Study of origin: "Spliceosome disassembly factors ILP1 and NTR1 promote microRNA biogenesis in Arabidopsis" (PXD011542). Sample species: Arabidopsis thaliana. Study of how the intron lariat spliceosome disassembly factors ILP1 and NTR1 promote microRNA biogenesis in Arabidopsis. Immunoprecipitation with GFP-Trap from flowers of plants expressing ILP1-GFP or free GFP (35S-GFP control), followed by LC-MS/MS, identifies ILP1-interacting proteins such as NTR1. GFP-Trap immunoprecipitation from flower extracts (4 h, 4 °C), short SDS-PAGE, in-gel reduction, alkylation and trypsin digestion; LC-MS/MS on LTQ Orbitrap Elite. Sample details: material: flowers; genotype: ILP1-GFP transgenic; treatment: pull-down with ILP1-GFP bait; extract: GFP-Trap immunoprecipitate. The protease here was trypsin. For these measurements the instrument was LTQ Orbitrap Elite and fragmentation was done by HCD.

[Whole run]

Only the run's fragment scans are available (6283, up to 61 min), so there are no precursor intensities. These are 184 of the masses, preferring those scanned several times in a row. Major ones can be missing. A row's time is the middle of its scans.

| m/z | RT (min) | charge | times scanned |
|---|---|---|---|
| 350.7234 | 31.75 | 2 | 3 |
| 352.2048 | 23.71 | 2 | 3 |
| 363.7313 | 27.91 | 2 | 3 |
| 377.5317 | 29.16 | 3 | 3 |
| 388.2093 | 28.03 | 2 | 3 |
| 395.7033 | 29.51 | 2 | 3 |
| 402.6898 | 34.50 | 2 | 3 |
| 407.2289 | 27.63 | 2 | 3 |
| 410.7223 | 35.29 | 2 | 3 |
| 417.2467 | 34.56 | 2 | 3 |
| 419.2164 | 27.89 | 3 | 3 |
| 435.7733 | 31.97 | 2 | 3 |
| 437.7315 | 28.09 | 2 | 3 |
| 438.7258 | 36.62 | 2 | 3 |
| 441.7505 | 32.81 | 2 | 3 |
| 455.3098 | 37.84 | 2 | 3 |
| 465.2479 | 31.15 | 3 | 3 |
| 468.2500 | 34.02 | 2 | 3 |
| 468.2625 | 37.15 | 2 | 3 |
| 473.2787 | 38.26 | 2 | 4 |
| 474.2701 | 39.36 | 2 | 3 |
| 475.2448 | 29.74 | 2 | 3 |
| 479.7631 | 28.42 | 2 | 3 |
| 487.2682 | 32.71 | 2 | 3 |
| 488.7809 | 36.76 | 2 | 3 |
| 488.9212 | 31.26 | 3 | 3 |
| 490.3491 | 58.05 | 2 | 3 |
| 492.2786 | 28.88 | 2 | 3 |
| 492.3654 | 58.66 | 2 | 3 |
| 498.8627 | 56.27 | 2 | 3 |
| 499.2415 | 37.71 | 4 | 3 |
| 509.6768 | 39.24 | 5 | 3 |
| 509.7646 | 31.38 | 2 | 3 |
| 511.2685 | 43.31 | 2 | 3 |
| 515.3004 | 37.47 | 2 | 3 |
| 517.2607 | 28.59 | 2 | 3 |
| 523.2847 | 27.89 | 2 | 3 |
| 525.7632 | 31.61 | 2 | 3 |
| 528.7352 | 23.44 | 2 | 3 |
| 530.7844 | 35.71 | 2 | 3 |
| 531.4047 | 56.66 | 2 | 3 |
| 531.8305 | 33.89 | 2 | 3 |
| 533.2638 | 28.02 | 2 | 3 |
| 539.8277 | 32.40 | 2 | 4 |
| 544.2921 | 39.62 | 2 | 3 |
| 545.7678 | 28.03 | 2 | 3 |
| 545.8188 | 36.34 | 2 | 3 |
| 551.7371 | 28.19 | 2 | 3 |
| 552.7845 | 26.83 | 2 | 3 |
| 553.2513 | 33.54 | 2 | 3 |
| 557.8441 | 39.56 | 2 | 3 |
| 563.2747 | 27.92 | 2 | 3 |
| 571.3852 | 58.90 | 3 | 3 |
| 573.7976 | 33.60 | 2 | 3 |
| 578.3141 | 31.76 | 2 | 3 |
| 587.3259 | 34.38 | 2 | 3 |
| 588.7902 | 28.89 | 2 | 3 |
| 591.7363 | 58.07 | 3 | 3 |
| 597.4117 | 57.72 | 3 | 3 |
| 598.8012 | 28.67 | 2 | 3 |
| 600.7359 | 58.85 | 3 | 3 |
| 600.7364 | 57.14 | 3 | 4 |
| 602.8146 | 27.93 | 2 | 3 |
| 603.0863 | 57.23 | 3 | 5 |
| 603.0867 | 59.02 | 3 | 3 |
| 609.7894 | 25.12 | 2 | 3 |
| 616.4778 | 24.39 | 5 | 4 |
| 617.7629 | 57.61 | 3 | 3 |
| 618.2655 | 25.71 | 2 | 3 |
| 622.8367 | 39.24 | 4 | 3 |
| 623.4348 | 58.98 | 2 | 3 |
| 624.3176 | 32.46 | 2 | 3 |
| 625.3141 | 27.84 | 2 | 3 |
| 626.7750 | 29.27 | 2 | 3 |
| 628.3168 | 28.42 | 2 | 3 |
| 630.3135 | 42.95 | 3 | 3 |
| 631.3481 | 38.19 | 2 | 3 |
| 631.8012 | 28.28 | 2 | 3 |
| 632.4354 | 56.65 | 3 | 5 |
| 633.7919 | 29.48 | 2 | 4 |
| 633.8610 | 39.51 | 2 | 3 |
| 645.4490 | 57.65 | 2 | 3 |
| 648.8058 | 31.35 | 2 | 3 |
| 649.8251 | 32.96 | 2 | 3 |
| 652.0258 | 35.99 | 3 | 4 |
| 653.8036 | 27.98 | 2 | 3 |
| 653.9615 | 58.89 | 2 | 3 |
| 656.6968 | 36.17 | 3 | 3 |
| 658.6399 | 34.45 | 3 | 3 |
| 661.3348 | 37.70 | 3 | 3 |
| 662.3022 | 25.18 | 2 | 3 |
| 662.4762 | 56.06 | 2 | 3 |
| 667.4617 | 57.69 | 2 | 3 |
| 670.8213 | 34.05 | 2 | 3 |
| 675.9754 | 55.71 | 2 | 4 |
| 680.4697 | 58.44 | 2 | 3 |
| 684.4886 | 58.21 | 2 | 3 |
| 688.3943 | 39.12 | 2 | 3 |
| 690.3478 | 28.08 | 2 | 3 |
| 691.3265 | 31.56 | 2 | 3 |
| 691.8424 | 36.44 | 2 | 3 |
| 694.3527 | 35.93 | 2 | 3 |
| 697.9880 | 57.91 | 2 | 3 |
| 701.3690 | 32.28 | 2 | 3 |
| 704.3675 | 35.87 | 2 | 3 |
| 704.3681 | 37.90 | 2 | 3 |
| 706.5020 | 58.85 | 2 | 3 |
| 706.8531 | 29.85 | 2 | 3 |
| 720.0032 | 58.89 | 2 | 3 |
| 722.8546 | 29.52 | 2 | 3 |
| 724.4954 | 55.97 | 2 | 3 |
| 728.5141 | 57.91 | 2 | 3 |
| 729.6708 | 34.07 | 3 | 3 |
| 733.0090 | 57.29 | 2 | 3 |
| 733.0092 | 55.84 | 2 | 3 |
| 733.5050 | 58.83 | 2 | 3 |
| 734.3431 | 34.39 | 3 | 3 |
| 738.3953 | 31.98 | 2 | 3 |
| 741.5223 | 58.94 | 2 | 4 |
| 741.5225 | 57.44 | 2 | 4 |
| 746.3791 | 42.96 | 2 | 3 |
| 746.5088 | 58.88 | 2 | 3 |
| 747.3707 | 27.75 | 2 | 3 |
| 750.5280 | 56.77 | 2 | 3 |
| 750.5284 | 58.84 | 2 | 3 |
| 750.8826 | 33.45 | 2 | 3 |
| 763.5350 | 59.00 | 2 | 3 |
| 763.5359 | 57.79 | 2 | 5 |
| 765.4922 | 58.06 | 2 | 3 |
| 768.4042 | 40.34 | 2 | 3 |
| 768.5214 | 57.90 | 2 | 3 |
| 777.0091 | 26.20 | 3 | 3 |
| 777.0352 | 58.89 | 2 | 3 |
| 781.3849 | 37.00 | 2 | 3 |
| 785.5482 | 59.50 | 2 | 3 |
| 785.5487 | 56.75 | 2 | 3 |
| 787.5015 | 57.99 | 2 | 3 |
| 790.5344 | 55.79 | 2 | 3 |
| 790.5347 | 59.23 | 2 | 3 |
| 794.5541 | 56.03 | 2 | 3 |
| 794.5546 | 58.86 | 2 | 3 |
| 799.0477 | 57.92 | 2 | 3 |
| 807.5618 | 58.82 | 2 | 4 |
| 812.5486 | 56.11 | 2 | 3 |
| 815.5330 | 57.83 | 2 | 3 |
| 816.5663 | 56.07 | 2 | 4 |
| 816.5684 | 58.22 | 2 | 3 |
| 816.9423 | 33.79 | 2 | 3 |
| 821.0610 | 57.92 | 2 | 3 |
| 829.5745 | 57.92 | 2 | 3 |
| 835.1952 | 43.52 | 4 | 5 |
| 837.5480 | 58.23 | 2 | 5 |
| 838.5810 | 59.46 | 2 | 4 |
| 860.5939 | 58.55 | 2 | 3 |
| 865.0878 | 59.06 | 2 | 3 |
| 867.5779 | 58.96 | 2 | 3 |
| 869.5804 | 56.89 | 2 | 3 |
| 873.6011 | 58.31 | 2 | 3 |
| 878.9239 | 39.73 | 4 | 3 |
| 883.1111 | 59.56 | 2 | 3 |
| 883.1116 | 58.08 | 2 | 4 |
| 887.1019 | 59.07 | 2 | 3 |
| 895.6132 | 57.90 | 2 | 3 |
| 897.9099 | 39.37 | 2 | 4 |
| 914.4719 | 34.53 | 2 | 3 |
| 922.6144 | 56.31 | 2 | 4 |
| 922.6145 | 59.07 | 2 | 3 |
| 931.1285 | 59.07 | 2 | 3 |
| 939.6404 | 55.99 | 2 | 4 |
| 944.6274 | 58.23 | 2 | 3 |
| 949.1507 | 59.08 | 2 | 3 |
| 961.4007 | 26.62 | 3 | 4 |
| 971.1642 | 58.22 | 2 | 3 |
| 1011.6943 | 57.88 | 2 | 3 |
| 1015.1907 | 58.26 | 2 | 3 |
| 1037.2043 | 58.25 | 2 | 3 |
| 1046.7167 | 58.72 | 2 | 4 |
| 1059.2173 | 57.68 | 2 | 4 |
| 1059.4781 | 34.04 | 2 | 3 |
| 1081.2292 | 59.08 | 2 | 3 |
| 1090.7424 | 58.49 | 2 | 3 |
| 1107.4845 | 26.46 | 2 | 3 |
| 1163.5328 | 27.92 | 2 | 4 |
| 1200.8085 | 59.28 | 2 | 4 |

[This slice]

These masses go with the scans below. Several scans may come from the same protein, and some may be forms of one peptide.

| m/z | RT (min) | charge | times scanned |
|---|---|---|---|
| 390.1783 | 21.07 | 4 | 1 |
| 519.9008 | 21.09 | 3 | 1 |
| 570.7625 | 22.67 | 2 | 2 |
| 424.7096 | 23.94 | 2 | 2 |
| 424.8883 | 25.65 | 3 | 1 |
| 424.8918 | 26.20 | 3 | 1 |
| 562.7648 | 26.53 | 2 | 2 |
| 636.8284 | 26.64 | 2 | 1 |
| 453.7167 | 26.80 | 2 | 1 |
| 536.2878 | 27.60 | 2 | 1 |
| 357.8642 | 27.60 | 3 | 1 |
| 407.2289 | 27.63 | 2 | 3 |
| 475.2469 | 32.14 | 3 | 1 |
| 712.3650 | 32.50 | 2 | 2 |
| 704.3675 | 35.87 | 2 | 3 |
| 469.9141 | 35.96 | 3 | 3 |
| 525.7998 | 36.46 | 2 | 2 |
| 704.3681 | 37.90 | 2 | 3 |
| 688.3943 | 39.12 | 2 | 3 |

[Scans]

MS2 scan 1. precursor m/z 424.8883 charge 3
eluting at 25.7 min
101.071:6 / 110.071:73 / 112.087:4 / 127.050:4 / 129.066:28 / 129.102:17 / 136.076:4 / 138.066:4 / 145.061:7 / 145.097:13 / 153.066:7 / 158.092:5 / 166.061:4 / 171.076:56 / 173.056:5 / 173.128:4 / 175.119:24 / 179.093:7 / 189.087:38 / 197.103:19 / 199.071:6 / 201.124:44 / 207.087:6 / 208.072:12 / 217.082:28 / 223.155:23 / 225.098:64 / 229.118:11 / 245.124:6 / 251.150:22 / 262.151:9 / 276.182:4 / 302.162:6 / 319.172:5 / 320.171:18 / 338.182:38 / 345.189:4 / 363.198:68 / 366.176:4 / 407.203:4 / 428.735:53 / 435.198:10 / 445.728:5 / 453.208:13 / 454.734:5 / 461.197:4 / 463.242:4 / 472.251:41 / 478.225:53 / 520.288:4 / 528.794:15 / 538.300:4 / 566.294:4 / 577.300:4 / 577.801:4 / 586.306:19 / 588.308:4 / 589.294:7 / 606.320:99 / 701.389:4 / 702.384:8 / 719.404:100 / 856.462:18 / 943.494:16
Best candidate: TDLSHLKDTSR (confident, 99%)
What each peak is: 110.071 -> immonium H, 112.087 -> immonium R-NH3, 158.092 -> y(1)-NH3, 173.128 -> int. LS-CO, 175.119 -> y(1), 189.087 -> a(2), 197.103 -> int. SH-CO, 199.071 -> b(2)-H2O, 201.124 -> int. LS, 207.087 -> int. SH-H2O, 217.082 -> b(2), 223.155 -> int. HL-CO, 225.098 -> int. SH, 229.118 -> int. DL, 245.124 -> y(2)-NH3, 251.150 -> int. HL, 262.151 -> y(2), 320.171 -> int. LSH-H2O, 338.182 -> int. LSH, 345.189 -> y(3)-H2O, 363.198 -> y(3), 428.735 -> y(7)++, 453.208 -> int. DLSH, 461.197 -> y(4)-NH3, 463.242 -> y(8)-H2O++, 472.251 -> y(8)++, 478.225 -> y(4), 528.794 -> y(9)++, 577.300 -> y(10)-H2O++, 577.801 -> y(10)-H2O++ iso1, 586.306 -> y(10)++, 588.308 -> y(5)-H2O, 589.294 -> y(5)-NH3, 606.320 -> y(5), 701.389 -> y(6)-H2O, 702.384 -> y(6)-NH3, 719.404 -> y(6), 856.462 -> y(7), 943.494 -> y(8)

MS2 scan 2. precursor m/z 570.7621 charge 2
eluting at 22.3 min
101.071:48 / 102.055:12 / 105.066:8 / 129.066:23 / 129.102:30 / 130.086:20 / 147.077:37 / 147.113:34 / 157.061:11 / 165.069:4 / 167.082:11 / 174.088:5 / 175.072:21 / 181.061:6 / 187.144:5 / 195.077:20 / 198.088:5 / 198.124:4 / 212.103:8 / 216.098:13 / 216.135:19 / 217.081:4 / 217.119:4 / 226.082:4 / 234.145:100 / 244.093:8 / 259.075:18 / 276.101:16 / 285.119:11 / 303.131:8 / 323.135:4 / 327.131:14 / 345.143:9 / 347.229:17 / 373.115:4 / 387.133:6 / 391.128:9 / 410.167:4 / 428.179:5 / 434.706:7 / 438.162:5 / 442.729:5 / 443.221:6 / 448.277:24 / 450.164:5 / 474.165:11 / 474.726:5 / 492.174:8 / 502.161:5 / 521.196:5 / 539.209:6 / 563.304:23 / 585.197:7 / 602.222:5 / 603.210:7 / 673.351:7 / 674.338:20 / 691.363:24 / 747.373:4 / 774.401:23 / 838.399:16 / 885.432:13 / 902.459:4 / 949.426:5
Best candidate: SSQM(+15.99)QDTISK (confident, 99%)
What each peak is: 101.071 -> immonium Q, 129.102 -> y(1)-H2O, 130.086 -> y(1)-NH3, 147.077 -> a(2), 147.113 -> y(1), 157.061 -> b(2)-H2O, 175.072 -> b(2), 198.088 -> int. SQ-H2O, 216.098 -> int. SQ, 216.135 -> y(2)-H2O, 217.081 -> int. DT, 217.119 -> y(2)-NH3, 234.145 -> y(2), 244.093 -> int. QD, 276.101 -> int. QM(+15.99), 285.119 -> b(3)-H2O, 303.131 -> b(3), 327.131 -> int. QDT-H2O, 345.143 -> int. QDT, 347.229 -> y(3), 391.128 -> int. M(+15.99)QD, 448.277 -> y(4), 450.164 -> b(4), 474.726 -> y(8)-H2O++, 492.174 -> int. M(+15.99)QDT, 563.304 -> y(5), 673.351 -> y(6)-H2O, 674.338 -> y(6)-NH3, 691.363 -> y(6), 774.401 -> y(7)-CH4SO, 838.399 -> y(7), 902.459 -> y(8)-CH4SO, 949.426 -> y(8)-NH3

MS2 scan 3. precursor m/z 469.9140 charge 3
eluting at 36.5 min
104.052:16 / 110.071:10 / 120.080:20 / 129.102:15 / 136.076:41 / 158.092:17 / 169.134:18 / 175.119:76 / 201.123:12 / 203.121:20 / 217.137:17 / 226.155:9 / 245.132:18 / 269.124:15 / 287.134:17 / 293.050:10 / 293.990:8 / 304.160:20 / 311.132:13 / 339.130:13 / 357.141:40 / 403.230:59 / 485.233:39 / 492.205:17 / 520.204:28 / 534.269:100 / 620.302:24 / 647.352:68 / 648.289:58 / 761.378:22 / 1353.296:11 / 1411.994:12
Best candidate: KPGSDYILMVER (confident, 99%)
What each peak is: 104.052 -> immonium M, 136.076 -> immonium Y, 158.092 -> y(1)-NH3, 175.119 -> y(1), 217.137 -> int. LM-CO, 226.155 -> b(2), 245.132 -> int. LM, 287.134 -> y(2)-NH3, 304.160 -> y(2), 357.141 -> int. PGSD, 403.230 -> y(3), 485.233 -> b(5), 520.204 -> int. PGSDY, 534.269 -> y(4), 620.302 -> a(6), 647.352 -> y(5), 648.289 -> b(6), 761.378 -> b(7)

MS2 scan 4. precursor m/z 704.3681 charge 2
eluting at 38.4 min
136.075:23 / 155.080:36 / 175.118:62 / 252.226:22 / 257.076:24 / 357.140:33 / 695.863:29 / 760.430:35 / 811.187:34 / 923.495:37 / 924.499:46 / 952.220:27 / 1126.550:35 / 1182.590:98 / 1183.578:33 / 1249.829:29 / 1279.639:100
Best candidate: KPGSDYILMVER (probable, 90%)
What each peak is: 136.075 -> immonium Y, 155.080 -> int. PG, 175.118 -> y(1), 357.140 -> int. PGSD, 695.863 -> parent-NH3++, 760.430 -> y(6), 923.495 -> y(7), 1182.590 -> y(10), 1279.639 -> y(11)

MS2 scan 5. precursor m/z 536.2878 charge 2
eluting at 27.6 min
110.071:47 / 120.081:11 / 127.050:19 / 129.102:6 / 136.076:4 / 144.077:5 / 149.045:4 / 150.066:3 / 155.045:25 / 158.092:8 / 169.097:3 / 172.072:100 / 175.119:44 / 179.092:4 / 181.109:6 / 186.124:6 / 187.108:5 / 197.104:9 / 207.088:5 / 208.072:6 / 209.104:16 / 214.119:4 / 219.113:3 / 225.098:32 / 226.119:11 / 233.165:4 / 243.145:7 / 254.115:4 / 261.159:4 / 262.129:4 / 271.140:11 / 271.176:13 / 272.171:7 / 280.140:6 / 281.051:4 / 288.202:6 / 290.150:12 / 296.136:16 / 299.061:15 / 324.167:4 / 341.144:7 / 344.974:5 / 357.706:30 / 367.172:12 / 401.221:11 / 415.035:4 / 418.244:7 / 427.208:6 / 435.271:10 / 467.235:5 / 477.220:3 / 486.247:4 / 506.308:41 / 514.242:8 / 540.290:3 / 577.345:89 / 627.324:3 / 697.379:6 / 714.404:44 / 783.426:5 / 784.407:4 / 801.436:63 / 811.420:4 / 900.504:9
Best candidate: GNVSHAAFLR (confident, 99%)
What each peak is: 110.071 -> immonium H, 120.081 -> immonium F, 144.077 -> a(2), 155.045 -> b(2)-NH3, 158.092 -> y(1)-NH3, 169.097 -> int. VS-H2O, 172.072 -> b(2), 175.119 -> y(1), 181.109 -> int. HA-CO, 186.124 -> int. NV-CO, 187.108 -> int. VS, 197.104 -> int. SH-CO, 207.088 -> int. SH-H2O, 209.104 -> int. HA, 214.119 -> int. NV, 219.113 -> int. AF, 225.098 -> int. SH, 233.165 -> int. FL-CO, 243.145 -> a(3), 254.115 -> b(3)-NH3, 261.159 -> int. FL, 271.140 -> b(3), 271.176 -> y(2)-NH3, 280.140 -> int. HAA, 288.202 -> y(2), 290.150 -> int. AAF, 296.136 -> int. SHA, 324.167 -> int. VSH, 341.144 -> b(4)-NH3, 357.706 -> y(6)++, 367.172 -> int. SHAA, 401.221 -> y(7)++, 418.244 -> y(3)-NH3, 427.208 -> int. HAAF, 435.271 -> y(3), 477.220 -> b(5)-H2O, 506.308 -> y(4), 577.345 -> y(5), 697.379 -> y(6)-NH3, 714.404 -> y(6), 783.426 -> y(7)-H2O, 784.407 -> y(7)-NH3, 801.436 -> y(7), 900.504 -> y(8)

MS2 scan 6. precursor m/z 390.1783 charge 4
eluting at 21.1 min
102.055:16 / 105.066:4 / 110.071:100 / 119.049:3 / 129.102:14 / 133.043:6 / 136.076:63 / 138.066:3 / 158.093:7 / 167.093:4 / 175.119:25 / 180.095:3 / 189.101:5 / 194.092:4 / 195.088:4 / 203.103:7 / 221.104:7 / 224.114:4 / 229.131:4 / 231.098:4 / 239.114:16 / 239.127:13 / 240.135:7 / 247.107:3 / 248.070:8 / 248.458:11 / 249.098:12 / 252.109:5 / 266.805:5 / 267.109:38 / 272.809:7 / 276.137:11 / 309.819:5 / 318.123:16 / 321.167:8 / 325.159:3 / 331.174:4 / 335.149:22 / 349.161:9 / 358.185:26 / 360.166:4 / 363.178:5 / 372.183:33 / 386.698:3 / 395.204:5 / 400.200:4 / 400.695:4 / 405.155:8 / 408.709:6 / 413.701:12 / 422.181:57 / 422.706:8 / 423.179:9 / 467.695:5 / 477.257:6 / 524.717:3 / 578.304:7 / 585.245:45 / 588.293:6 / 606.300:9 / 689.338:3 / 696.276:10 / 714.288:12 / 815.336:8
Best candidate: HEKPGGHTEYSC(+57.02)R (confident, 99%)
What each peak is: 102.055 -> immonium E, 110.071 -> immonium H, 133.043 -> immonium C(cam), 136.076 -> immonium Y, 158.093 -> y(1)-NH3, 167.093 -> int. GH-CO, 175.119 -> y(1), 189.101 -> b(3)-H2O++, 195.088 -> int. GH, 203.103 -> int. TE-CO, 231.098 -> int. TE, 239.114 -> a(2), 248.070 -> int. SC(+57.02), 248.458 -> b(7)+++, 249.098 -> b(2)-H2O, 252.109 -> int. GGH, 267.109 -> b(2), 318.123 -> y(2)-NH3, 335.149 -> y(2), 349.161 -> int. PGGH, 363.178 -> b(7)-H2O++, 372.183 -> b(7)++, 395.204 -> b(3), 405.155 -> y(3)-NH3, 413.701 -> b(8)-H2O++, 422.181 -> y(3), 422.706 -> b(8)++, 467.695 -> y(7)-H2O++, 524.717 -> y(9)-H2O++, 578.304 -> a(6), 585.245 -> y(4), 588.293 -> b(6)-H2O, 606.300 -> b(6), 696.276 -> y(5)-H2O, 714.288 -> y(5), 815.336 -> y(6)

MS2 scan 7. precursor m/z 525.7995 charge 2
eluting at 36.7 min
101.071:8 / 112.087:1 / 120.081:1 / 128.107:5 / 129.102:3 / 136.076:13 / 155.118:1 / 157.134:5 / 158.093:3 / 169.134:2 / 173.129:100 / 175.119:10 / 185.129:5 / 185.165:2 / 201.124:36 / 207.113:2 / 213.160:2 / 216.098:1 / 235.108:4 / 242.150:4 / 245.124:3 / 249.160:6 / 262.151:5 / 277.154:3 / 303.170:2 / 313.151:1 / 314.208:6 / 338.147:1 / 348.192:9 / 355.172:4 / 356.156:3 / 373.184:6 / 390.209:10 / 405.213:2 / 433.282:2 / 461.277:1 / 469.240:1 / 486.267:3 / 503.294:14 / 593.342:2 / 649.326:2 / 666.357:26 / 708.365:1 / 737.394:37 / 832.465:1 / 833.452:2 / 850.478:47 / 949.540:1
Best candidate: TVLAYIQSR (confident, 99%)
What each peak is: 101.071 -> immonium Q, 112.087 -> immonium R-NH3, 136.076 -> immonium Y, 157.134 -> int. LA-CO, 158.093 -> y(1)-NH3, 173.129 -> a(2), 175.119 -> y(1), 185.129 -> int. LA, 185.165 -> int. VL-CO, 201.124 -> b(2), 207.113 -> int. AY-CO, 213.160 -> int. VL, 216.098 -> int. QS, 235.108 -> int. AY, 242.150 -> int. IQ, 245.124 -> y(2)-NH3, 249.160 -> int. YI-CO, 262.151 -> y(2), 277.154 -> int. YI, 314.208 -> b(3), 348.192 -> int. LAY, 373.184 -> y(3)-NH3, 390.209 -> y(3), 405.213 -> int. YIQ, 461.277 -> int. LAYI, 486.267 -> y(4)-NH3, 503.294 -> y(4), 649.326 -> y(5)-NH3, 666.357 -> y(5), 737.394 -> y(6), 832.465 -> y(7)-H2O, 833.452 -> y(7)-NH3, 850.478 -> y(7), 949.540 -> y(8)

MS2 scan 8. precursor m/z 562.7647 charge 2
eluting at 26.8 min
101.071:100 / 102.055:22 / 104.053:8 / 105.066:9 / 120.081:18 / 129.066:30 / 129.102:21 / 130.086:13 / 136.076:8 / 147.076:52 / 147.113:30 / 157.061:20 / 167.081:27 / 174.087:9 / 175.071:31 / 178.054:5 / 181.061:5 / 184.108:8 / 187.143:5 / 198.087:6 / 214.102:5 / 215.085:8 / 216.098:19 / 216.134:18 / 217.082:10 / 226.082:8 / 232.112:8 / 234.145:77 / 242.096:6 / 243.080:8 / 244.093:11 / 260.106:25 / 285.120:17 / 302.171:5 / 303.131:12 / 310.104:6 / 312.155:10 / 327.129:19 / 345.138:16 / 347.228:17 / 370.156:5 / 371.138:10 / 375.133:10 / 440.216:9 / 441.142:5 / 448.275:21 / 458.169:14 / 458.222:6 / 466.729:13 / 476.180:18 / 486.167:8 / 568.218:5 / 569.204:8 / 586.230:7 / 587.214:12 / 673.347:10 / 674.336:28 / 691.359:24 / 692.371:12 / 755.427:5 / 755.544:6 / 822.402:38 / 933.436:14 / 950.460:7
Compared with scan 2, this peptide measures about 15.99 Da lighter. Recurring here: scan 2's b(2), b(3), y(1), y(2), y(3), y(4) and y(6). Moved by the same mass: that scan's y(7) to 822.402.
Best candidate: SSQMQDTISK (confident, 99%)
What each peak is: 101.071 -> immonium Q, 104.053 -> immonium M, 129.102 -> y(1)-H2O, 130.086 -> y(1)-NH3, 147.076 -> a(2), 147.113 -> y(1), 157.061 -> b(2)-H2O, 175.071 -> b(2), 198.087 -> int. SQ-H2O, 216.098 -> int. SQ, 216.134 -> y(2)-H2O, 217.082 -> int. DT, 232.112 -> int. QM-CO, 234.145 -> y(2), 244.093 -> int. QD, 260.106 -> int. QM, 285.120 -> b(3)-H2O, 302.171 -> int. TIS, 303.131 -> b(3), 327.129 -> int. QDT-H2O, 345.138 -> int. QDT, 347.228 -> y(3), 375.133 -> int. MQD, 448.275 -> y(4), 458.222 -> int. QDTI, 466.729 -> y(8)-H2O++, 476.180 -> int. MQDT, 673.347 -> y(6)-H2O, 674.336 -> y(6)-NH3, 691.359 -> y(6), 822.402 -> y(7), 933.436 -> y(8)-NH3, 950.460 -> y(8)

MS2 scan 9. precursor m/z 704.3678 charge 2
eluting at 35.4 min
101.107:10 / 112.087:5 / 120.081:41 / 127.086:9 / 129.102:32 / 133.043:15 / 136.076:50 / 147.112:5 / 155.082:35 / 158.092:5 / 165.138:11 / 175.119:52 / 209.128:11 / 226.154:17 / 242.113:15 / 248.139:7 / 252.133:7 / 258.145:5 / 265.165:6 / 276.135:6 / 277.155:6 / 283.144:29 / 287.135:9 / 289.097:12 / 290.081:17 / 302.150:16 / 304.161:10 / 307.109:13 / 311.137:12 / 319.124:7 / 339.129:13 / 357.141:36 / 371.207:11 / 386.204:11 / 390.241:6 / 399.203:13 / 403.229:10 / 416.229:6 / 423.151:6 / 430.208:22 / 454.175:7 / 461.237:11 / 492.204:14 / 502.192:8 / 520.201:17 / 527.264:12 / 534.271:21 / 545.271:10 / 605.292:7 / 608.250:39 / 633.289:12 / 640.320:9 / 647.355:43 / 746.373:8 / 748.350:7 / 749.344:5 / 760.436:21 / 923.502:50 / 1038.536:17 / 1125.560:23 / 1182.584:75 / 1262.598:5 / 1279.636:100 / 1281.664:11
Same precursor as scan 4, but 3 min earlier. The peaks in common include that scan's y(1), y(6), y(7), y(10) and y(11).
Best candidate: KPGSDYILMVER (confident, 99%)
What each peak is: 101.107 -> a(1), 112.087 -> immonium R-NH3, 127.086 -> int. PG-CO, 136.076 -> immonium Y, 155.082 -> int. PG, 158.092 -> y(1)-NH3, 175.119 -> y(1), 209.128 -> b(2)-NH3, 226.154 -> b(2), 242.113 -> int. PGS, 265.165 -> b(3)-H2O, 277.155 -> int. YI, 287.135 -> y(2)-NH3, 304.161 -> y(2), 357.141 -> int. PGSD, 386.204 -> y(3)-NH3, 390.241 -> int. YIL, 403.229 -> y(3), 423.151 -> int. GSDY, 520.201 -> int. PGSDY, 534.271 -> y(4), 633.289 -> int. PGSDYI, 640.320 -> y(11)++, 647.355 -> y(5), 760.436 -> y(6), 923.502 -> y(7), 1038.536 -> y(8), 1125.560 -> y(9), 1182.584 -> y(10), 1262.598 -> y(11)-NH3, 1279.636 -> y(11)

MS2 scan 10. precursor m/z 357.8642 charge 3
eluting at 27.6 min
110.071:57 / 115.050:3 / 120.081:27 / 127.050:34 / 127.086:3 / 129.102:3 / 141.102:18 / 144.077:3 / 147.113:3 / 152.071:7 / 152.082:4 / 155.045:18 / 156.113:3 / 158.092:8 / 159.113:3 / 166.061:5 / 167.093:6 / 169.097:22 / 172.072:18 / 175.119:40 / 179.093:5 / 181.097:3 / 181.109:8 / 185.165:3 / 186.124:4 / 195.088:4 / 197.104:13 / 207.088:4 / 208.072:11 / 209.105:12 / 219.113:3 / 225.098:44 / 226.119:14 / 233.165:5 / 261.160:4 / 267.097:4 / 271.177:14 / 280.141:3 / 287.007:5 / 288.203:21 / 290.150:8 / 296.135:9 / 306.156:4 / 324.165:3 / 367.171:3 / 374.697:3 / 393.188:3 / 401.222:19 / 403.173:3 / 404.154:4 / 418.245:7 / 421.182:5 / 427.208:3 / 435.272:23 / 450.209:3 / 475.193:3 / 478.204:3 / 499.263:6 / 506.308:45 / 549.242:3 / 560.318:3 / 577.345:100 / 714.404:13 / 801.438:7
The same neutral mass as scan 5, in a different charge state and at about the same time. Recurring here: scan 5's y(1), y(2), y(3), y(4), y(5), y(6), y(7) and y(7)++.
Best candidate: GNVSHAAFLR (probable, 90%)
What each peak is: 110.071 -> immonium H, 120.081 -> immonium F, 144.077 -> a(2), 155.045 -> b(2)-NH3, 158.092 -> y(1)-NH3, 172.072 -> b(2), 175.119 -> y(1), 181.109 -> int. HA-CO, 197.104 -> int. SH-CO, 207.088 -> int. SH-H2O, 209.105 -> int. HA, 219.113 -> int. AF, 225.098 -> int. SH, 233.165 -> int. FL-CO, 261.160 -> int. FL, 271.177 -> y(2)-NH3, 280.141 -> int. HAA, 288.203 -> y(2), 290.150 -> int. AAF, 296.135 -> int. SHA, 306.156 -> int. VSH-H2O, 324.165 -> int. VSH, 367.171 -> int. SHAA, 401.222 -> y(7)++, 418.245 -> y(3)-NH3, 427.208 -> int. HAAF, 435.272 -> y(3), 478.204 -> b(5)-NH3, 499.263 -> y(9)-NH3++, 506.308 -> y(4), 549.242 -> b(6)-NH3, 560.318 -> y(5)-NH3, 577.345 -> y(5), 714.404 -> y(6), 801.438 -> y(7)

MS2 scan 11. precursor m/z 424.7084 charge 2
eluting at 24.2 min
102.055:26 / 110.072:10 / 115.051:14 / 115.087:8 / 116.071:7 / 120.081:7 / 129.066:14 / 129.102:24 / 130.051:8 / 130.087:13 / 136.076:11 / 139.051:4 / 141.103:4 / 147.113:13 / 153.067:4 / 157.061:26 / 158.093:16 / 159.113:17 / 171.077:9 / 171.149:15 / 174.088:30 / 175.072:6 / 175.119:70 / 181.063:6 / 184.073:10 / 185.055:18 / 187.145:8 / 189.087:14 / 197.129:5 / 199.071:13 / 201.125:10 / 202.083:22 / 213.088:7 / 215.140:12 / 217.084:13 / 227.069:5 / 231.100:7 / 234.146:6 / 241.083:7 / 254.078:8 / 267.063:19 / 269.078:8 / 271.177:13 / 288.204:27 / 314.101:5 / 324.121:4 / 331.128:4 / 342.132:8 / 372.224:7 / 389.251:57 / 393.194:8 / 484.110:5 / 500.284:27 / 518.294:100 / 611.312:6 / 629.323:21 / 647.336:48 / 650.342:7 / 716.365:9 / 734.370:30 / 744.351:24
Best candidate: NSEETLR (confident, 99%)
What each peak is: 102.055 -> immonium E, 158.093 -> y(1)-NH3, 174.088 -> a(2), 175.119 -> y(1), 184.073 -> b(2)-H2O, 185.055 -> b(2)-NH3, 187.145 -> int. TL-CO, 189.087 -> int. SE-CO, 197.129 -> int. TL-H2O, 199.071 -> int. SE-H2O, 202.083 -> b(2), 213.088 -> int. ET-H2O, 215.140 -> int. TL, 217.084 -> int. SE, 231.100 -> int. ET, 271.177 -> y(2)-NH3, 288.204 -> y(2), 314.101 -> b(3)-NH3, 331.128 -> b(3), 372.224 -> y(3)-NH3, 389.251 -> y(3), 500.284 -> y(4)-H2O, 518.294 -> y(4), 629.323 -> y(5)-H2O, 647.336 -> y(5), 716.365 -> y(6)-H2O, 734.370 -> y(6)

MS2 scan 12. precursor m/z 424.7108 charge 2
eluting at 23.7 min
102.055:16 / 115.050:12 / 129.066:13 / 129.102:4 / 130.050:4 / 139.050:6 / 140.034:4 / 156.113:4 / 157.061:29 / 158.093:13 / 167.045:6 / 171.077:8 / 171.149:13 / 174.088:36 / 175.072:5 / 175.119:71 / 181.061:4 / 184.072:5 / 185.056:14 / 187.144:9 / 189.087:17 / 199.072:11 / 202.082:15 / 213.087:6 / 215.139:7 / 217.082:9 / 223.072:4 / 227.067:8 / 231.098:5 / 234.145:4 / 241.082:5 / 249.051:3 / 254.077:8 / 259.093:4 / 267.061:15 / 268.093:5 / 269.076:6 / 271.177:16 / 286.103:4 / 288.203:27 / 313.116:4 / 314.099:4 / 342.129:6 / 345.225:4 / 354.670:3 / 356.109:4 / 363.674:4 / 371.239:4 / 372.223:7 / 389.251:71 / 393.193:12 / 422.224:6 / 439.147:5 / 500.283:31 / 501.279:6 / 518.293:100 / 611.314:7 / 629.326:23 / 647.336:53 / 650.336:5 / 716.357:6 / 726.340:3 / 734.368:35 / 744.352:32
The same precursor as scan 11. The peaks in common include that scan's b(2), y(1), y(2), y(3), y(4), y(5) and y(6).
Best candidate: NSEETLR (probable, 90%)
What each peak is: 102.055 -> immonium E, 158.093 -> y(1)-NH3, 174.088 -> a(2), 175.119 -> y(1), 184.072 -> b(2)-H2O, 185.056 -> b(2)-NH3, 187.144 -> int. TL-CO, 189.087 -> int. SE-CO, 199.072 -> int. SE-H2O, 202.082 -> b(2), 213.087 -> int. ET-H2O, 215.139 -> int. TL, 217.082 -> int. SE, 231.098 -> int. ET, 241.082 -> int. EE-H2O, 259.093 -> int. EE, 271.177 -> y(2)-NH3, 288.203 -> y(2), 313.116 -> b(3)-H2O, 314.099 -> b(3)-NH3, 371.239 -> y(3)-H2O, 372.223 -> y(3)-NH3, 389.251 -> y(3), 500.283 -> y(4)-H2O, 518.293 -> y(4), 629.326 -> y(5)-H2O, 647.336 -> y(5), 716.357 -> y(6)-H2O, 734.368 -> y(6)

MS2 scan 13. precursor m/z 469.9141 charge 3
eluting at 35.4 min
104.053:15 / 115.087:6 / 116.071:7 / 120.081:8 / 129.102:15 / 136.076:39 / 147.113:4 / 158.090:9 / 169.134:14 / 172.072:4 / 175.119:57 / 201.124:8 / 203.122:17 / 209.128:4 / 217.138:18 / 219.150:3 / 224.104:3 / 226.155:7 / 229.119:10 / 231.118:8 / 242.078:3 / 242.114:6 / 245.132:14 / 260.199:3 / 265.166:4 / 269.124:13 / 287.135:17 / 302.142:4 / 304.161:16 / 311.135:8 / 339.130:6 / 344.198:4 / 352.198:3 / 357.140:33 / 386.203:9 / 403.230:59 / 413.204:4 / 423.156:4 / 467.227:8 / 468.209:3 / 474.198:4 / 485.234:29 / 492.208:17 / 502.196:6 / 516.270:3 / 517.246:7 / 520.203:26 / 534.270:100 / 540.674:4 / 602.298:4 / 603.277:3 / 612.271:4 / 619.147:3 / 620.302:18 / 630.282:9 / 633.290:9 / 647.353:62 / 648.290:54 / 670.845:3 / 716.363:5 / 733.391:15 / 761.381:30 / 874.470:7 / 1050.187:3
Same precursor as scan 3. The peaks in common include scan 3's b(2), b(5), b(7), y(1), y(2), y(3), y(4) and y(5).
Best candidate: KPGSDYILMVER (confident, 99%)
What each peak is: 104.053 -> immonium M, 136.076 -> immonium Y, 158.090 -> y(1)-NH3, 175.119 -> y(1), 201.124 -> int. VE-CO, 203.122 -> int. MV-CO, 209.128 -> b(2)-NH3, 217.138 -> int. LM-CO, 224.104 -> int. PGS-H2O, 226.155 -> b(2), 229.119 -> int. VE, 231.118 -> int. MV, 242.114 -> int. PGS, 245.132 -> int. LM, 265.166 -> b(3)-H2O, 287.135 -> y(2)-NH3, 304.161 -> y(2), 344.198 -> int. LMV, 352.198 -> b(4)-H2O, 357.140 -> int. PGSD, 386.203 -> y(3)-NH3, 403.230 -> y(3), 467.227 -> b(5)-H2O, 468.209 -> b(5)-NH3, 485.234 -> b(5), 517.246 -> y(4)-NH3, 520.203 -> int. PGSDY, 534.270 -> y(4), 630.282 -> b(6)-H2O, 633.290 -> int. PGSDYI, 647.353 -> y(5), 733.391 -> a(7), 761.381 -> b(7), 874.470 -> b(8)

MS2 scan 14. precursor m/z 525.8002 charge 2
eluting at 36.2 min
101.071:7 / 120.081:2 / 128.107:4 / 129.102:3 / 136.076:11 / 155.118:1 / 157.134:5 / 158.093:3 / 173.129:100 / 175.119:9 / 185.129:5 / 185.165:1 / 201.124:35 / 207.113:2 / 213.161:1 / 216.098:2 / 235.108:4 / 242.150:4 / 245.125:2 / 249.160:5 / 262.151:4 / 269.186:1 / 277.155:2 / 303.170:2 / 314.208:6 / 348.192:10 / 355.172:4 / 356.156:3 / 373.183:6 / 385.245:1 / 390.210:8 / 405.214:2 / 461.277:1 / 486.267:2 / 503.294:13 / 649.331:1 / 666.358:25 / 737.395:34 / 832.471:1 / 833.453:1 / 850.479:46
Same precursor as scan 7. Shared peaks include scan 7's b(3), y(1), y(2), y(3), y(4), y(5), y(6) and y(7).
Best candidate: TVLAYIQSR (confident, 99%)
What each peak is: 101.071 -> immonium Q, 136.076 -> immonium Y, 157.134 -> int. LA-CO, 158.093 -> y(1)-NH3, 173.129 -> a(2), 175.119 -> y(1), 185.129 -> int. LA, 185.165 -> int. VL-CO, 201.124 -> b(2), 207.113 -> int. AY-CO, 213.161 -> int. VL, 216.098 -> int. QS, 235.108 -> int. AY, 242.150 -> int. IQ, 245.125 -> y(2)-NH3, 249.160 -> int. YI-CO, 262.151 -> y(2), 277.155 -> int. YI, 314.208 -> b(3), 348.192 -> int. LAY, 373.183 -> y(3)-NH3, 385.245 -> b(4), 390.210 -> y(3), 405.214 -> int. YIQ, 461.277 -> int. LAYI, 486.267 -> y(4)-NH3, 503.294 -> y(4), 649.331 -> y(5)-NH3, 666.358 -> y(5), 737.395 -> y(6), 832.471 -> y(7)-H2O, 833.453 -> y(7)-NH3, 850.479 -> y(7)

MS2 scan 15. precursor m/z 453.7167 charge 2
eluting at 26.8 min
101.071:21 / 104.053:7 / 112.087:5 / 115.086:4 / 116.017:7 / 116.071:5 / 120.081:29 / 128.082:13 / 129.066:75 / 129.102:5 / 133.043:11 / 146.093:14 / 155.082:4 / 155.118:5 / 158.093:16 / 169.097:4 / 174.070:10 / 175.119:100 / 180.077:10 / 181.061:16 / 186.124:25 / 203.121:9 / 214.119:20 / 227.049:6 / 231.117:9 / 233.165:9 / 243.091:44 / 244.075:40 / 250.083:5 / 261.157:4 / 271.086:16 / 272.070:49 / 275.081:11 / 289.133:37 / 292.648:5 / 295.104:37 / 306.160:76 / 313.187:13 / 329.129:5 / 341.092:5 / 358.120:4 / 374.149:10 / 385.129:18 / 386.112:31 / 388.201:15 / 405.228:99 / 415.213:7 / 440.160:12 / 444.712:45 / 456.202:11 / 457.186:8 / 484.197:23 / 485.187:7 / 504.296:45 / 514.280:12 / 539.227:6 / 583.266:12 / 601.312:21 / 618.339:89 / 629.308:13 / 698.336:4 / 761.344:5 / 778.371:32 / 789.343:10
Best candidate: QC(+57.02)NVVMR (confident, 99%)
What each peak is: 101.071 -> a(1), 104.053 -> immonium M, 112.087 -> immonium R-NH3, 133.043 -> immonium C(cam), 158.093 -> y(1)-NH3, 175.119 -> y(1), 186.124 -> int. NV-CO, 203.121 -> int. VM-CO, 214.119 -> int. NV, 231.117 -> int. VM, 271.086 -> b(2)-H2O, 272.070 -> b(2)-NH3, 275.081 -> int. C(+57.02)N, 289.133 -> y(2)-NH3, 306.160 -> y(2), 313.187 -> int. NVV, 374.149 -> int. C(+57.02)NV, 385.129 -> b(3)-H2O, 386.112 -> b(3)-NH3, 388.201 -> y(3)-NH3, 405.228 -> y(3), 444.712 -> parent-H2O++, 484.197 -> b(4)-H2O, 504.296 -> y(4), 583.266 -> b(5)-H2O, 601.312 -> y(5)-NH3, 618.339 -> y(5), 761.344 -> y(6)-NH3, 778.371 -> y(6)

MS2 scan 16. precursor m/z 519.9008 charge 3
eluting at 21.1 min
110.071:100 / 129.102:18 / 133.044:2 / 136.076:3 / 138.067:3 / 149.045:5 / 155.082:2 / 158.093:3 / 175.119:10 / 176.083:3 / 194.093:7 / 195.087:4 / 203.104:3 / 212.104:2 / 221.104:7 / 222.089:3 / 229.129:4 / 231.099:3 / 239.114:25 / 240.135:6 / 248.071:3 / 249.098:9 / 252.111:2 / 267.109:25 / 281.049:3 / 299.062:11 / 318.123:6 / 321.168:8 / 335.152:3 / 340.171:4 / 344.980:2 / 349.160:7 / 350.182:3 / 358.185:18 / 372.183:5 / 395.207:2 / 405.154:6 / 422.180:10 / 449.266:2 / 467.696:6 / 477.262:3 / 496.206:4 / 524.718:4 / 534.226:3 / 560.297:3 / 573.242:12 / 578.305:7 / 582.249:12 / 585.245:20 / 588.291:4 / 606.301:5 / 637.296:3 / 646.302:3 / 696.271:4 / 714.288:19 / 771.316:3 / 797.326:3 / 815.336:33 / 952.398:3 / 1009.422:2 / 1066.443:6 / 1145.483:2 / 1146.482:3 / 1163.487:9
Same neutral mass as scan 6, in a different charge state and at about the same time. The peaks in common include scan 6's b(6), b(7)++, y(1), y(2), y(3), y(4), y(5) and y(6).
Best candidate: HEKPGGHTEYSC(+57.02)R (confident, 99%)
What each peak is: 110.071 -> immonium H, 133.044 -> immonium C(cam), 136.076 -> immonium Y, 155.082 -> int. PG, 158.093 -> y(1)-NH3, 175.119 -> y(1), 195.087 -> int. GH, 203.104 -> int. TE-CO, 212.104 -> int. PGG, 231.099 -> int. TE, 239.114 -> a(2), 248.071 -> int. SC(+57.02), 249.098 -> b(2)-H2O, 252.111 -> int. GGH, 267.109 -> b(2), 318.123 -> y(2)-NH3, 335.152 -> y(2), 349.160 -> int. PGGH, 372.183 -> b(7)++, 395.207 -> b(3), 405.154 -> y(3)-NH3, 422.180 -> y(3), 467.696 -> y(7)-H2O++, 496.206 -> y(8)-H2O++, 524.718 -> y(9)-H2O++, 573.242 -> y(10)-H2O++, 578.305 -> a(6), 582.249 -> y(10)++, 585.245 -> y(4), 588.291 -> b(6)-H2O, 606.301 -> b(6), 637.296 -> y(11)-H2O++, 646.302 -> y(11)++, 696.271 -> y(5)-H2O, 714.288 -> y(5), 797.326 -> y(6)-H2O, 815.336 -> y(6), 952.398 -> y(7), 1009.422 -> y(8), 1066.443 -> y(9), 1145.483 -> y(10)-H2O, 1146.482 -> y(10)-NH3, 1163.487 -> y(10)

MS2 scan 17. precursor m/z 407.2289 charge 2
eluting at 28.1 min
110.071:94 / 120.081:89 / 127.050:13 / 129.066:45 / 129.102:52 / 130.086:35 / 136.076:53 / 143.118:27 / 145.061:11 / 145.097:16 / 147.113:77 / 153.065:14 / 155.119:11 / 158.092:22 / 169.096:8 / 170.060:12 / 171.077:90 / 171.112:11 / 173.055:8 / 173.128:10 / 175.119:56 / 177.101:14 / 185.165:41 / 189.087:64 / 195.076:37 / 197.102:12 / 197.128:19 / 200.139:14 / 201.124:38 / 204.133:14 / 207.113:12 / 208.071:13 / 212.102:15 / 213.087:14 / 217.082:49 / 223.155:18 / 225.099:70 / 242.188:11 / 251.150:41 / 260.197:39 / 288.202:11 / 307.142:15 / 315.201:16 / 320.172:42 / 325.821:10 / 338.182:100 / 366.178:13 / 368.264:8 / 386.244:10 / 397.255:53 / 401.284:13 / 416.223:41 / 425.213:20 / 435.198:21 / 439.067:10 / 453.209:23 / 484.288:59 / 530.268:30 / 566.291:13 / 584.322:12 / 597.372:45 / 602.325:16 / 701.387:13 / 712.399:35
Relative to scan 1, this peptide measures about 459.20 Da lighter. Recurring here: scan 1's b(2). Moved by the same mass: that scan's y(6) to 260.197 (y(2) here), y(7) to 397.255 (y(3) here), y(8) to 484.288 (y(4) here).
Best candidate: TDLSHLK (probable, 90%)
What each peak is: 110.071 -> immonium H, 129.102 -> y(1)-H2O, 130.086 -> y(1)-NH3, 147.113 -> y(1), 189.087 -> a(2), 217.082 -> b(2), 242.188 -> y(2)-H2O, 260.197 -> y(2), 320.172 -> int. LSH-H2O, 338.182 -> int. LSH, 397.255 -> y(3), 453.209 -> int. DLSH, 484.288 -> y(4), 597.372 -> y(5), 712.399 -> y(6)

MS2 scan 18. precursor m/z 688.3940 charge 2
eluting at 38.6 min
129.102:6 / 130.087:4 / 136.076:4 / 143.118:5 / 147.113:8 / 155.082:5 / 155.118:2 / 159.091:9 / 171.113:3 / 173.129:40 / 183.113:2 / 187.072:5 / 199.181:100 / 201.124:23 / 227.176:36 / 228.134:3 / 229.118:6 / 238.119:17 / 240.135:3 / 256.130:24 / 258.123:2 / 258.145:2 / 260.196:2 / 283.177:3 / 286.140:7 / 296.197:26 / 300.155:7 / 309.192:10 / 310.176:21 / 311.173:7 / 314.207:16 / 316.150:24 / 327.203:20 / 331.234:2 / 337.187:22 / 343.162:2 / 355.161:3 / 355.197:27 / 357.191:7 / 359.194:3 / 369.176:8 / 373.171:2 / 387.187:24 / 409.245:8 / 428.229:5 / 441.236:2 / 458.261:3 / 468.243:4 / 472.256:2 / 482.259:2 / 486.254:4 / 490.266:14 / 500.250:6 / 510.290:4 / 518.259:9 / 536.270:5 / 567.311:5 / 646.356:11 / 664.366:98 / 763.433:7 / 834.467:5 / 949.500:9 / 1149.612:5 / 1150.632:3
Best candidate: LISIDAVPGTVYK (confident, 99%)
What each peak is: 129.102 -> y(1)-H2O, 130.087 -> y(1)-NH3, 136.076 -> immonium Y, 143.118 -> int. AV-CO, 147.113 -> y(1), 155.082 -> int. PG, 171.113 -> int. AV, 173.129 -> int. IS-CO, 183.113 -> int. IS-H2O, 187.072 -> int. DA, 199.181 -> a(2), 201.124 -> int. IS, 227.176 -> b(2), 229.118 -> int. ID, 238.119 -> int. PGT-H2O, 240.135 -> int. GTV-H2O, 256.130 -> int. PGT, 258.145 -> int. GTV, 286.140 -> int. DAV, 296.197 -> b(3)-H2O, 300.155 -> int. IDA, 310.176 -> y(2), 314.207 -> b(3), 316.150 -> int. SID, 355.197 -> int. VPGT, 387.187 -> int. SIDA, 409.245 -> y(3), 510.290 -> y(4), 518.259 -> int. PGTVY, 567.311 -> y(5), 646.356 -> y(6)-H2O, 664.366 -> y(6), 763.433 -> y(7), 834.467 -> y(8), 949.500 -> y(9), 1149.612 -> y(11)

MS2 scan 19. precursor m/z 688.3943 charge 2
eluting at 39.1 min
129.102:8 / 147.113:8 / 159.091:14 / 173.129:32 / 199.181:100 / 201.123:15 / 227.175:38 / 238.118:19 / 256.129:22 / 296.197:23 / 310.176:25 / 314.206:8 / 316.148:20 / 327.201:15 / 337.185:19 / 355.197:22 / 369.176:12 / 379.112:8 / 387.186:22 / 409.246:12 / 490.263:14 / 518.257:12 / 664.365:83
The same precursor as scan 18. Recurring here: scan 18's b(2), b(3), y(1), y(2), y(3) and y(6).
Best candidate: LISIDAVPGTVYK (confident, 99%)
What each peak is: 129.102 -> y(1)-H2O, 147.113 -> y(1), 173.129 -> int. IS-CO, 199.181 -> a(2), 201.123 -> int. IS, 227.175 -> b(2), 238.118 -> int. PGT-H2O, 256.129 -> int. PGT, 296.197 -> b(3)-H2O, 310.176 -> y(2), 314.206 -> b(3), 316.148 -> int. SID, 355.197 -> int. VPGT, 387.186 -> int. SIDA, 409.246 -> y(3), 518.257 -> int. PGTVY, 664.365 -> y(6)

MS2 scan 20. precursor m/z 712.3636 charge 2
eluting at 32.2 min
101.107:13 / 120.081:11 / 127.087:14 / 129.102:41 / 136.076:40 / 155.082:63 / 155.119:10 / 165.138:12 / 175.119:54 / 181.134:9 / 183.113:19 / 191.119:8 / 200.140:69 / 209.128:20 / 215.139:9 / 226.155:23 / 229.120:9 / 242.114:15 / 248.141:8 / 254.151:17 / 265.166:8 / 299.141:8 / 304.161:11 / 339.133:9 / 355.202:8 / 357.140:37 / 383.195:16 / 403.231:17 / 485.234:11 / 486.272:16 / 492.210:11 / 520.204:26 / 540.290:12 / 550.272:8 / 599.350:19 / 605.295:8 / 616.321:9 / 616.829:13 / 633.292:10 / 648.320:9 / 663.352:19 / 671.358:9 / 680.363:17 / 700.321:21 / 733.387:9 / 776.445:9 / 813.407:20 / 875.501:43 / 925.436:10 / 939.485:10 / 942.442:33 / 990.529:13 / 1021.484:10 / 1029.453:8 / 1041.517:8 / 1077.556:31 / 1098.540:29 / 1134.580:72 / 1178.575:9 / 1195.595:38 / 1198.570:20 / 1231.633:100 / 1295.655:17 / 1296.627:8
Compared with scan 4, the neutral mass is about 15.99 Da heavier. The peaks in common include that scan's y(1). Moved by the same mass: that scan's y(7) to 939.485, y(10) to 1198.570, y(11) to 1295.655.
Best candidate: KPGSDYILM(+15.99)VER (confident, 99%)
What each peak is: 101.107 -> a(1), 136.076 -> immonium Y, 175.119 -> y(1), 209.128 -> b(2)-NH3, 226.155 -> b(2), 242.114 -> int. PGS, 265.166 -> b(3)-H2O, 304.161 -> y(2), 357.140 -> int. PGSD, 403.231 -> y(3), 485.234 -> b(5), 486.272 -> y(4)-CH4SO, 520.204 -> int. PGSDY, 550.272 -> y(4), 599.350 -> y(5)-CH4SO, 616.321 -> y(11)-CH4SO++, 616.829 -> y(11)-CH4SO++ iso1, 633.292 -> int. PGSDYI, 648.320 -> y(11)++, 663.352 -> y(5), 680.363 -> parent-CH4SO++, 776.445 -> y(6), 875.501 -> y(7)-CH4SO, 939.485 -> y(7), 990.529 -> y(8)-CH4SO, 1021.484 -> b(9), 1077.556 -> y(9)-CH4SO, 1134.580 -> y(10)-CH4SO, 1198.570 -> y(10), 1231.633 -> y(11)-CH4SO, 1295.655 -> y(11)

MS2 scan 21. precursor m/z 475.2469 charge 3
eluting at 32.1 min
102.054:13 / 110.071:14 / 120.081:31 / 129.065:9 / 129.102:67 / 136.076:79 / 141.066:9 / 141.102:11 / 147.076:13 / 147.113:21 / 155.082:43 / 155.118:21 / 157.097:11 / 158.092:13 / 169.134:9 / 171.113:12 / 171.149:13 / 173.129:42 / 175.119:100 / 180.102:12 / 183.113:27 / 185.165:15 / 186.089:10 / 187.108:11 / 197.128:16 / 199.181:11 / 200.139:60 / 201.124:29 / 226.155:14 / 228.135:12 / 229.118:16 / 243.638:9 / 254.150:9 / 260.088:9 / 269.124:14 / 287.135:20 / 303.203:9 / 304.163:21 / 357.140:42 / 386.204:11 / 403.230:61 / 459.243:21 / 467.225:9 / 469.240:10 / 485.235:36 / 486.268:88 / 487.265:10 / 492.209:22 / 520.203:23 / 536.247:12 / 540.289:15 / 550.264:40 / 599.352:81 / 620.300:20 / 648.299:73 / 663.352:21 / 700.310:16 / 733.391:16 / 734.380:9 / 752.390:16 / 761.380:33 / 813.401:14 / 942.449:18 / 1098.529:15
Same neutral mass as scan 20, at another charge and at about the same time. The peaks in common include scan 20's b(2), b(5), y(1), y(2), y(3), y(4) and y(5).
Best candidate: KPGSDYILM(+15.99)VER (confident, 99%)
What each peak is: 102.054 -> immonium E, 136.076 -> immonium Y, 158.092 -> y(1)-NH3, 175.119 -> y(1), 226.155 -> b(2), 260.088 -> int. GSD, 287.135 -> y(2)-NH3, 304.163 -> y(2), 357.140 -> int. PGSD, 386.204 -> y(3)-NH3, 403.230 -> y(3), 467.225 -> b(5)-H2O, 469.240 -> parent-H2O+++, 485.235 -> b(5), 486.268 -> y(4)-CH4SO, 520.203 -> int. PGSDY, 550.264 -> y(4), 599.352 -> y(5)-CH4SO, 620.300 -> a(6), 648.299 -> b(6), 663.352 -> y(5), 733.391 -> a(7), 761.380 -> b(7)

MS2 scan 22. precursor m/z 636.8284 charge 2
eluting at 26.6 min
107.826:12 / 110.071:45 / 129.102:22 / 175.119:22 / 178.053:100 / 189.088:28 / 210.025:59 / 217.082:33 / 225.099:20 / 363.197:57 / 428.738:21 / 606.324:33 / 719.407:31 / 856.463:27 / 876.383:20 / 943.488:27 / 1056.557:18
Same neutral mass as scan 1, at another charge. Recurring here: scan 1's b(2), y(1), y(3), y(5), y(6), y(7), y(7)++ and y(8).
Best candidate: TDLSHLKDTSR (confident, 99%)
What each peak is: 110.071 -> immonium H, 175.119 -> y(1), 189.088 -> a(2), 217.082 -> b(2), 225.099 -> int. SH, 363.197 -> y(3), 428.738 -> y(7)++, 606.324 -> y(5), 719.407 -> y(6), 856.463 -> y(7), 943.488 -> y(8)

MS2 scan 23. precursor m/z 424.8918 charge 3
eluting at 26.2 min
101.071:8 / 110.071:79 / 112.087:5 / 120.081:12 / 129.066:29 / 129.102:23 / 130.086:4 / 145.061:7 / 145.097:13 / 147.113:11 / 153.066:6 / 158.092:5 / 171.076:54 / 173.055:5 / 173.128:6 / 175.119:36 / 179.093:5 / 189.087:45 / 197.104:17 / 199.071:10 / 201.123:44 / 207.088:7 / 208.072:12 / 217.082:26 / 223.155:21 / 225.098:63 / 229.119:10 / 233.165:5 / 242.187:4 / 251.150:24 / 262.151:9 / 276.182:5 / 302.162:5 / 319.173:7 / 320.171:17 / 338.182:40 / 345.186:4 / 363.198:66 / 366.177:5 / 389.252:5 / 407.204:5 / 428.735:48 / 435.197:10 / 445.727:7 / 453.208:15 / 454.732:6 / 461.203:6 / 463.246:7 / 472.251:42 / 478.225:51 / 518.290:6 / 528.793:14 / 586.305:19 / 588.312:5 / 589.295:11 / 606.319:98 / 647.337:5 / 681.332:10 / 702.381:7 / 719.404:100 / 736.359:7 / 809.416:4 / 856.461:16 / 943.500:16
The same precursor as scan 1. Shared peaks include scan 1's y(5), y(6), y(7), y(7)++, y(8), y(8)++, y(9)++ and y(10)++.
Best candidate: TDLSHLKDTSR (probable, 90%)
What each peak is: 110.071 -> immonium H, 112.087 -> immonium R-NH3, 158.092 -> y(1)-NH3, 173.128 -> int. LS-CO, 175.119 -> y(1), 189.087 -> a(2), 197.104 -> int. SH-CO, 199.071 -> b(2)-H2O, 201.123 -> int. LS, 207.088 -> int. SH-H2O, 217.082 -> b(2), 223.155 -> int. HL-CO, 225.098 -> int. SH, 229.119 -> int. DL, 242.187 -> int. LK, 251.150 -> int. HL, 262.151 -> y(2), 320.171 -> int. LSH-H2O, 338.182 -> int. LSH, 345.186 -> y(3)-H2O, 363.198 -> y(3), 428.735 -> y(7)++, 453.208 -> int. DLSH, 461.203 -> y(4)-NH3, 463.246 -> y(8)-H2O++, 472.251 -> y(8)++, 478.225 -> y(4), 528.793 -> y(9)++, 586.305 -> y(10)++, 588.312 -> y(5)-H2O, 589.295 -> y(5)-NH3, 606.319 -> y(5), 702.381 -> y(6)-NH3, 719.404 -> y(6), 856.461 -> y(7), 943.500 -> y(8)

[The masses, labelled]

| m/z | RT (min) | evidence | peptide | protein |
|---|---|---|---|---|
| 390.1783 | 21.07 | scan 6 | HEKPGGHTEYSC(+57.02)R | DCL1 |
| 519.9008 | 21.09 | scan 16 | HEKPGGHTEYSC(+57.02)R | DCL1 |
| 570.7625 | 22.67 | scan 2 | SSQM(+15.99)QDTISK | DCL1 |
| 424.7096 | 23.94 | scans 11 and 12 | NSEETLR | DCL1 |
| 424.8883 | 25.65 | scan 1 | TDLSHLKDTSR | DCL1 |
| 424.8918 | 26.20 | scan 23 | TDLSHLKDTSR | DCL1 |
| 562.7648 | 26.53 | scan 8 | SSQMQDTISK | DCL1 |
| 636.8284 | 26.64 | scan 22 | TDLSHLKDTSR | DCL1 |
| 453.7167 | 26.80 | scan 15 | QC(+57.02)NVVMR | DCL1 |
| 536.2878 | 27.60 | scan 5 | GNVSHAAFLR | DCL1 |
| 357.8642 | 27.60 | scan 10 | GNVSHAAFLR | DCL1 |
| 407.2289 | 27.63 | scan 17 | TDLSHLK | DCL1 |
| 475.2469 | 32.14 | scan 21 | KPGSDYILM(+15.99)VER | DCL1 |
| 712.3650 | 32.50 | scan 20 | KPGSDYILM(+15.99)VER | DCL1 |
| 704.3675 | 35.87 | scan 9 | KPGSDYILMVER | DCL1 |
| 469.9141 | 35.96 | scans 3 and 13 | KPGSDYILMVER | DCL1 |
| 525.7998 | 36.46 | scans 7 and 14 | TVLAYIQSR | DCL1 |
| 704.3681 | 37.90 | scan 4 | KPGSDYILMVER | DCL1 |
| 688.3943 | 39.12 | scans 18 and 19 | LISIDAVPGTVYK | DCL1 |

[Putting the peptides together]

- Scans 1, 2, 3, 4, 5, 6, 7, 8, 9, 10, 11, 12, 13, 14, 15, 16, 17, 18, 19, 20, 21, 22 and 23: 10 peptides of Endoribonuclease Dicer homolog 1 (DCL1, Q9SP32). These scans cover residues 709-718, 741-747, 753-761, 766-787, 791-797, 804-827 and 868-880 of its 1909 residues.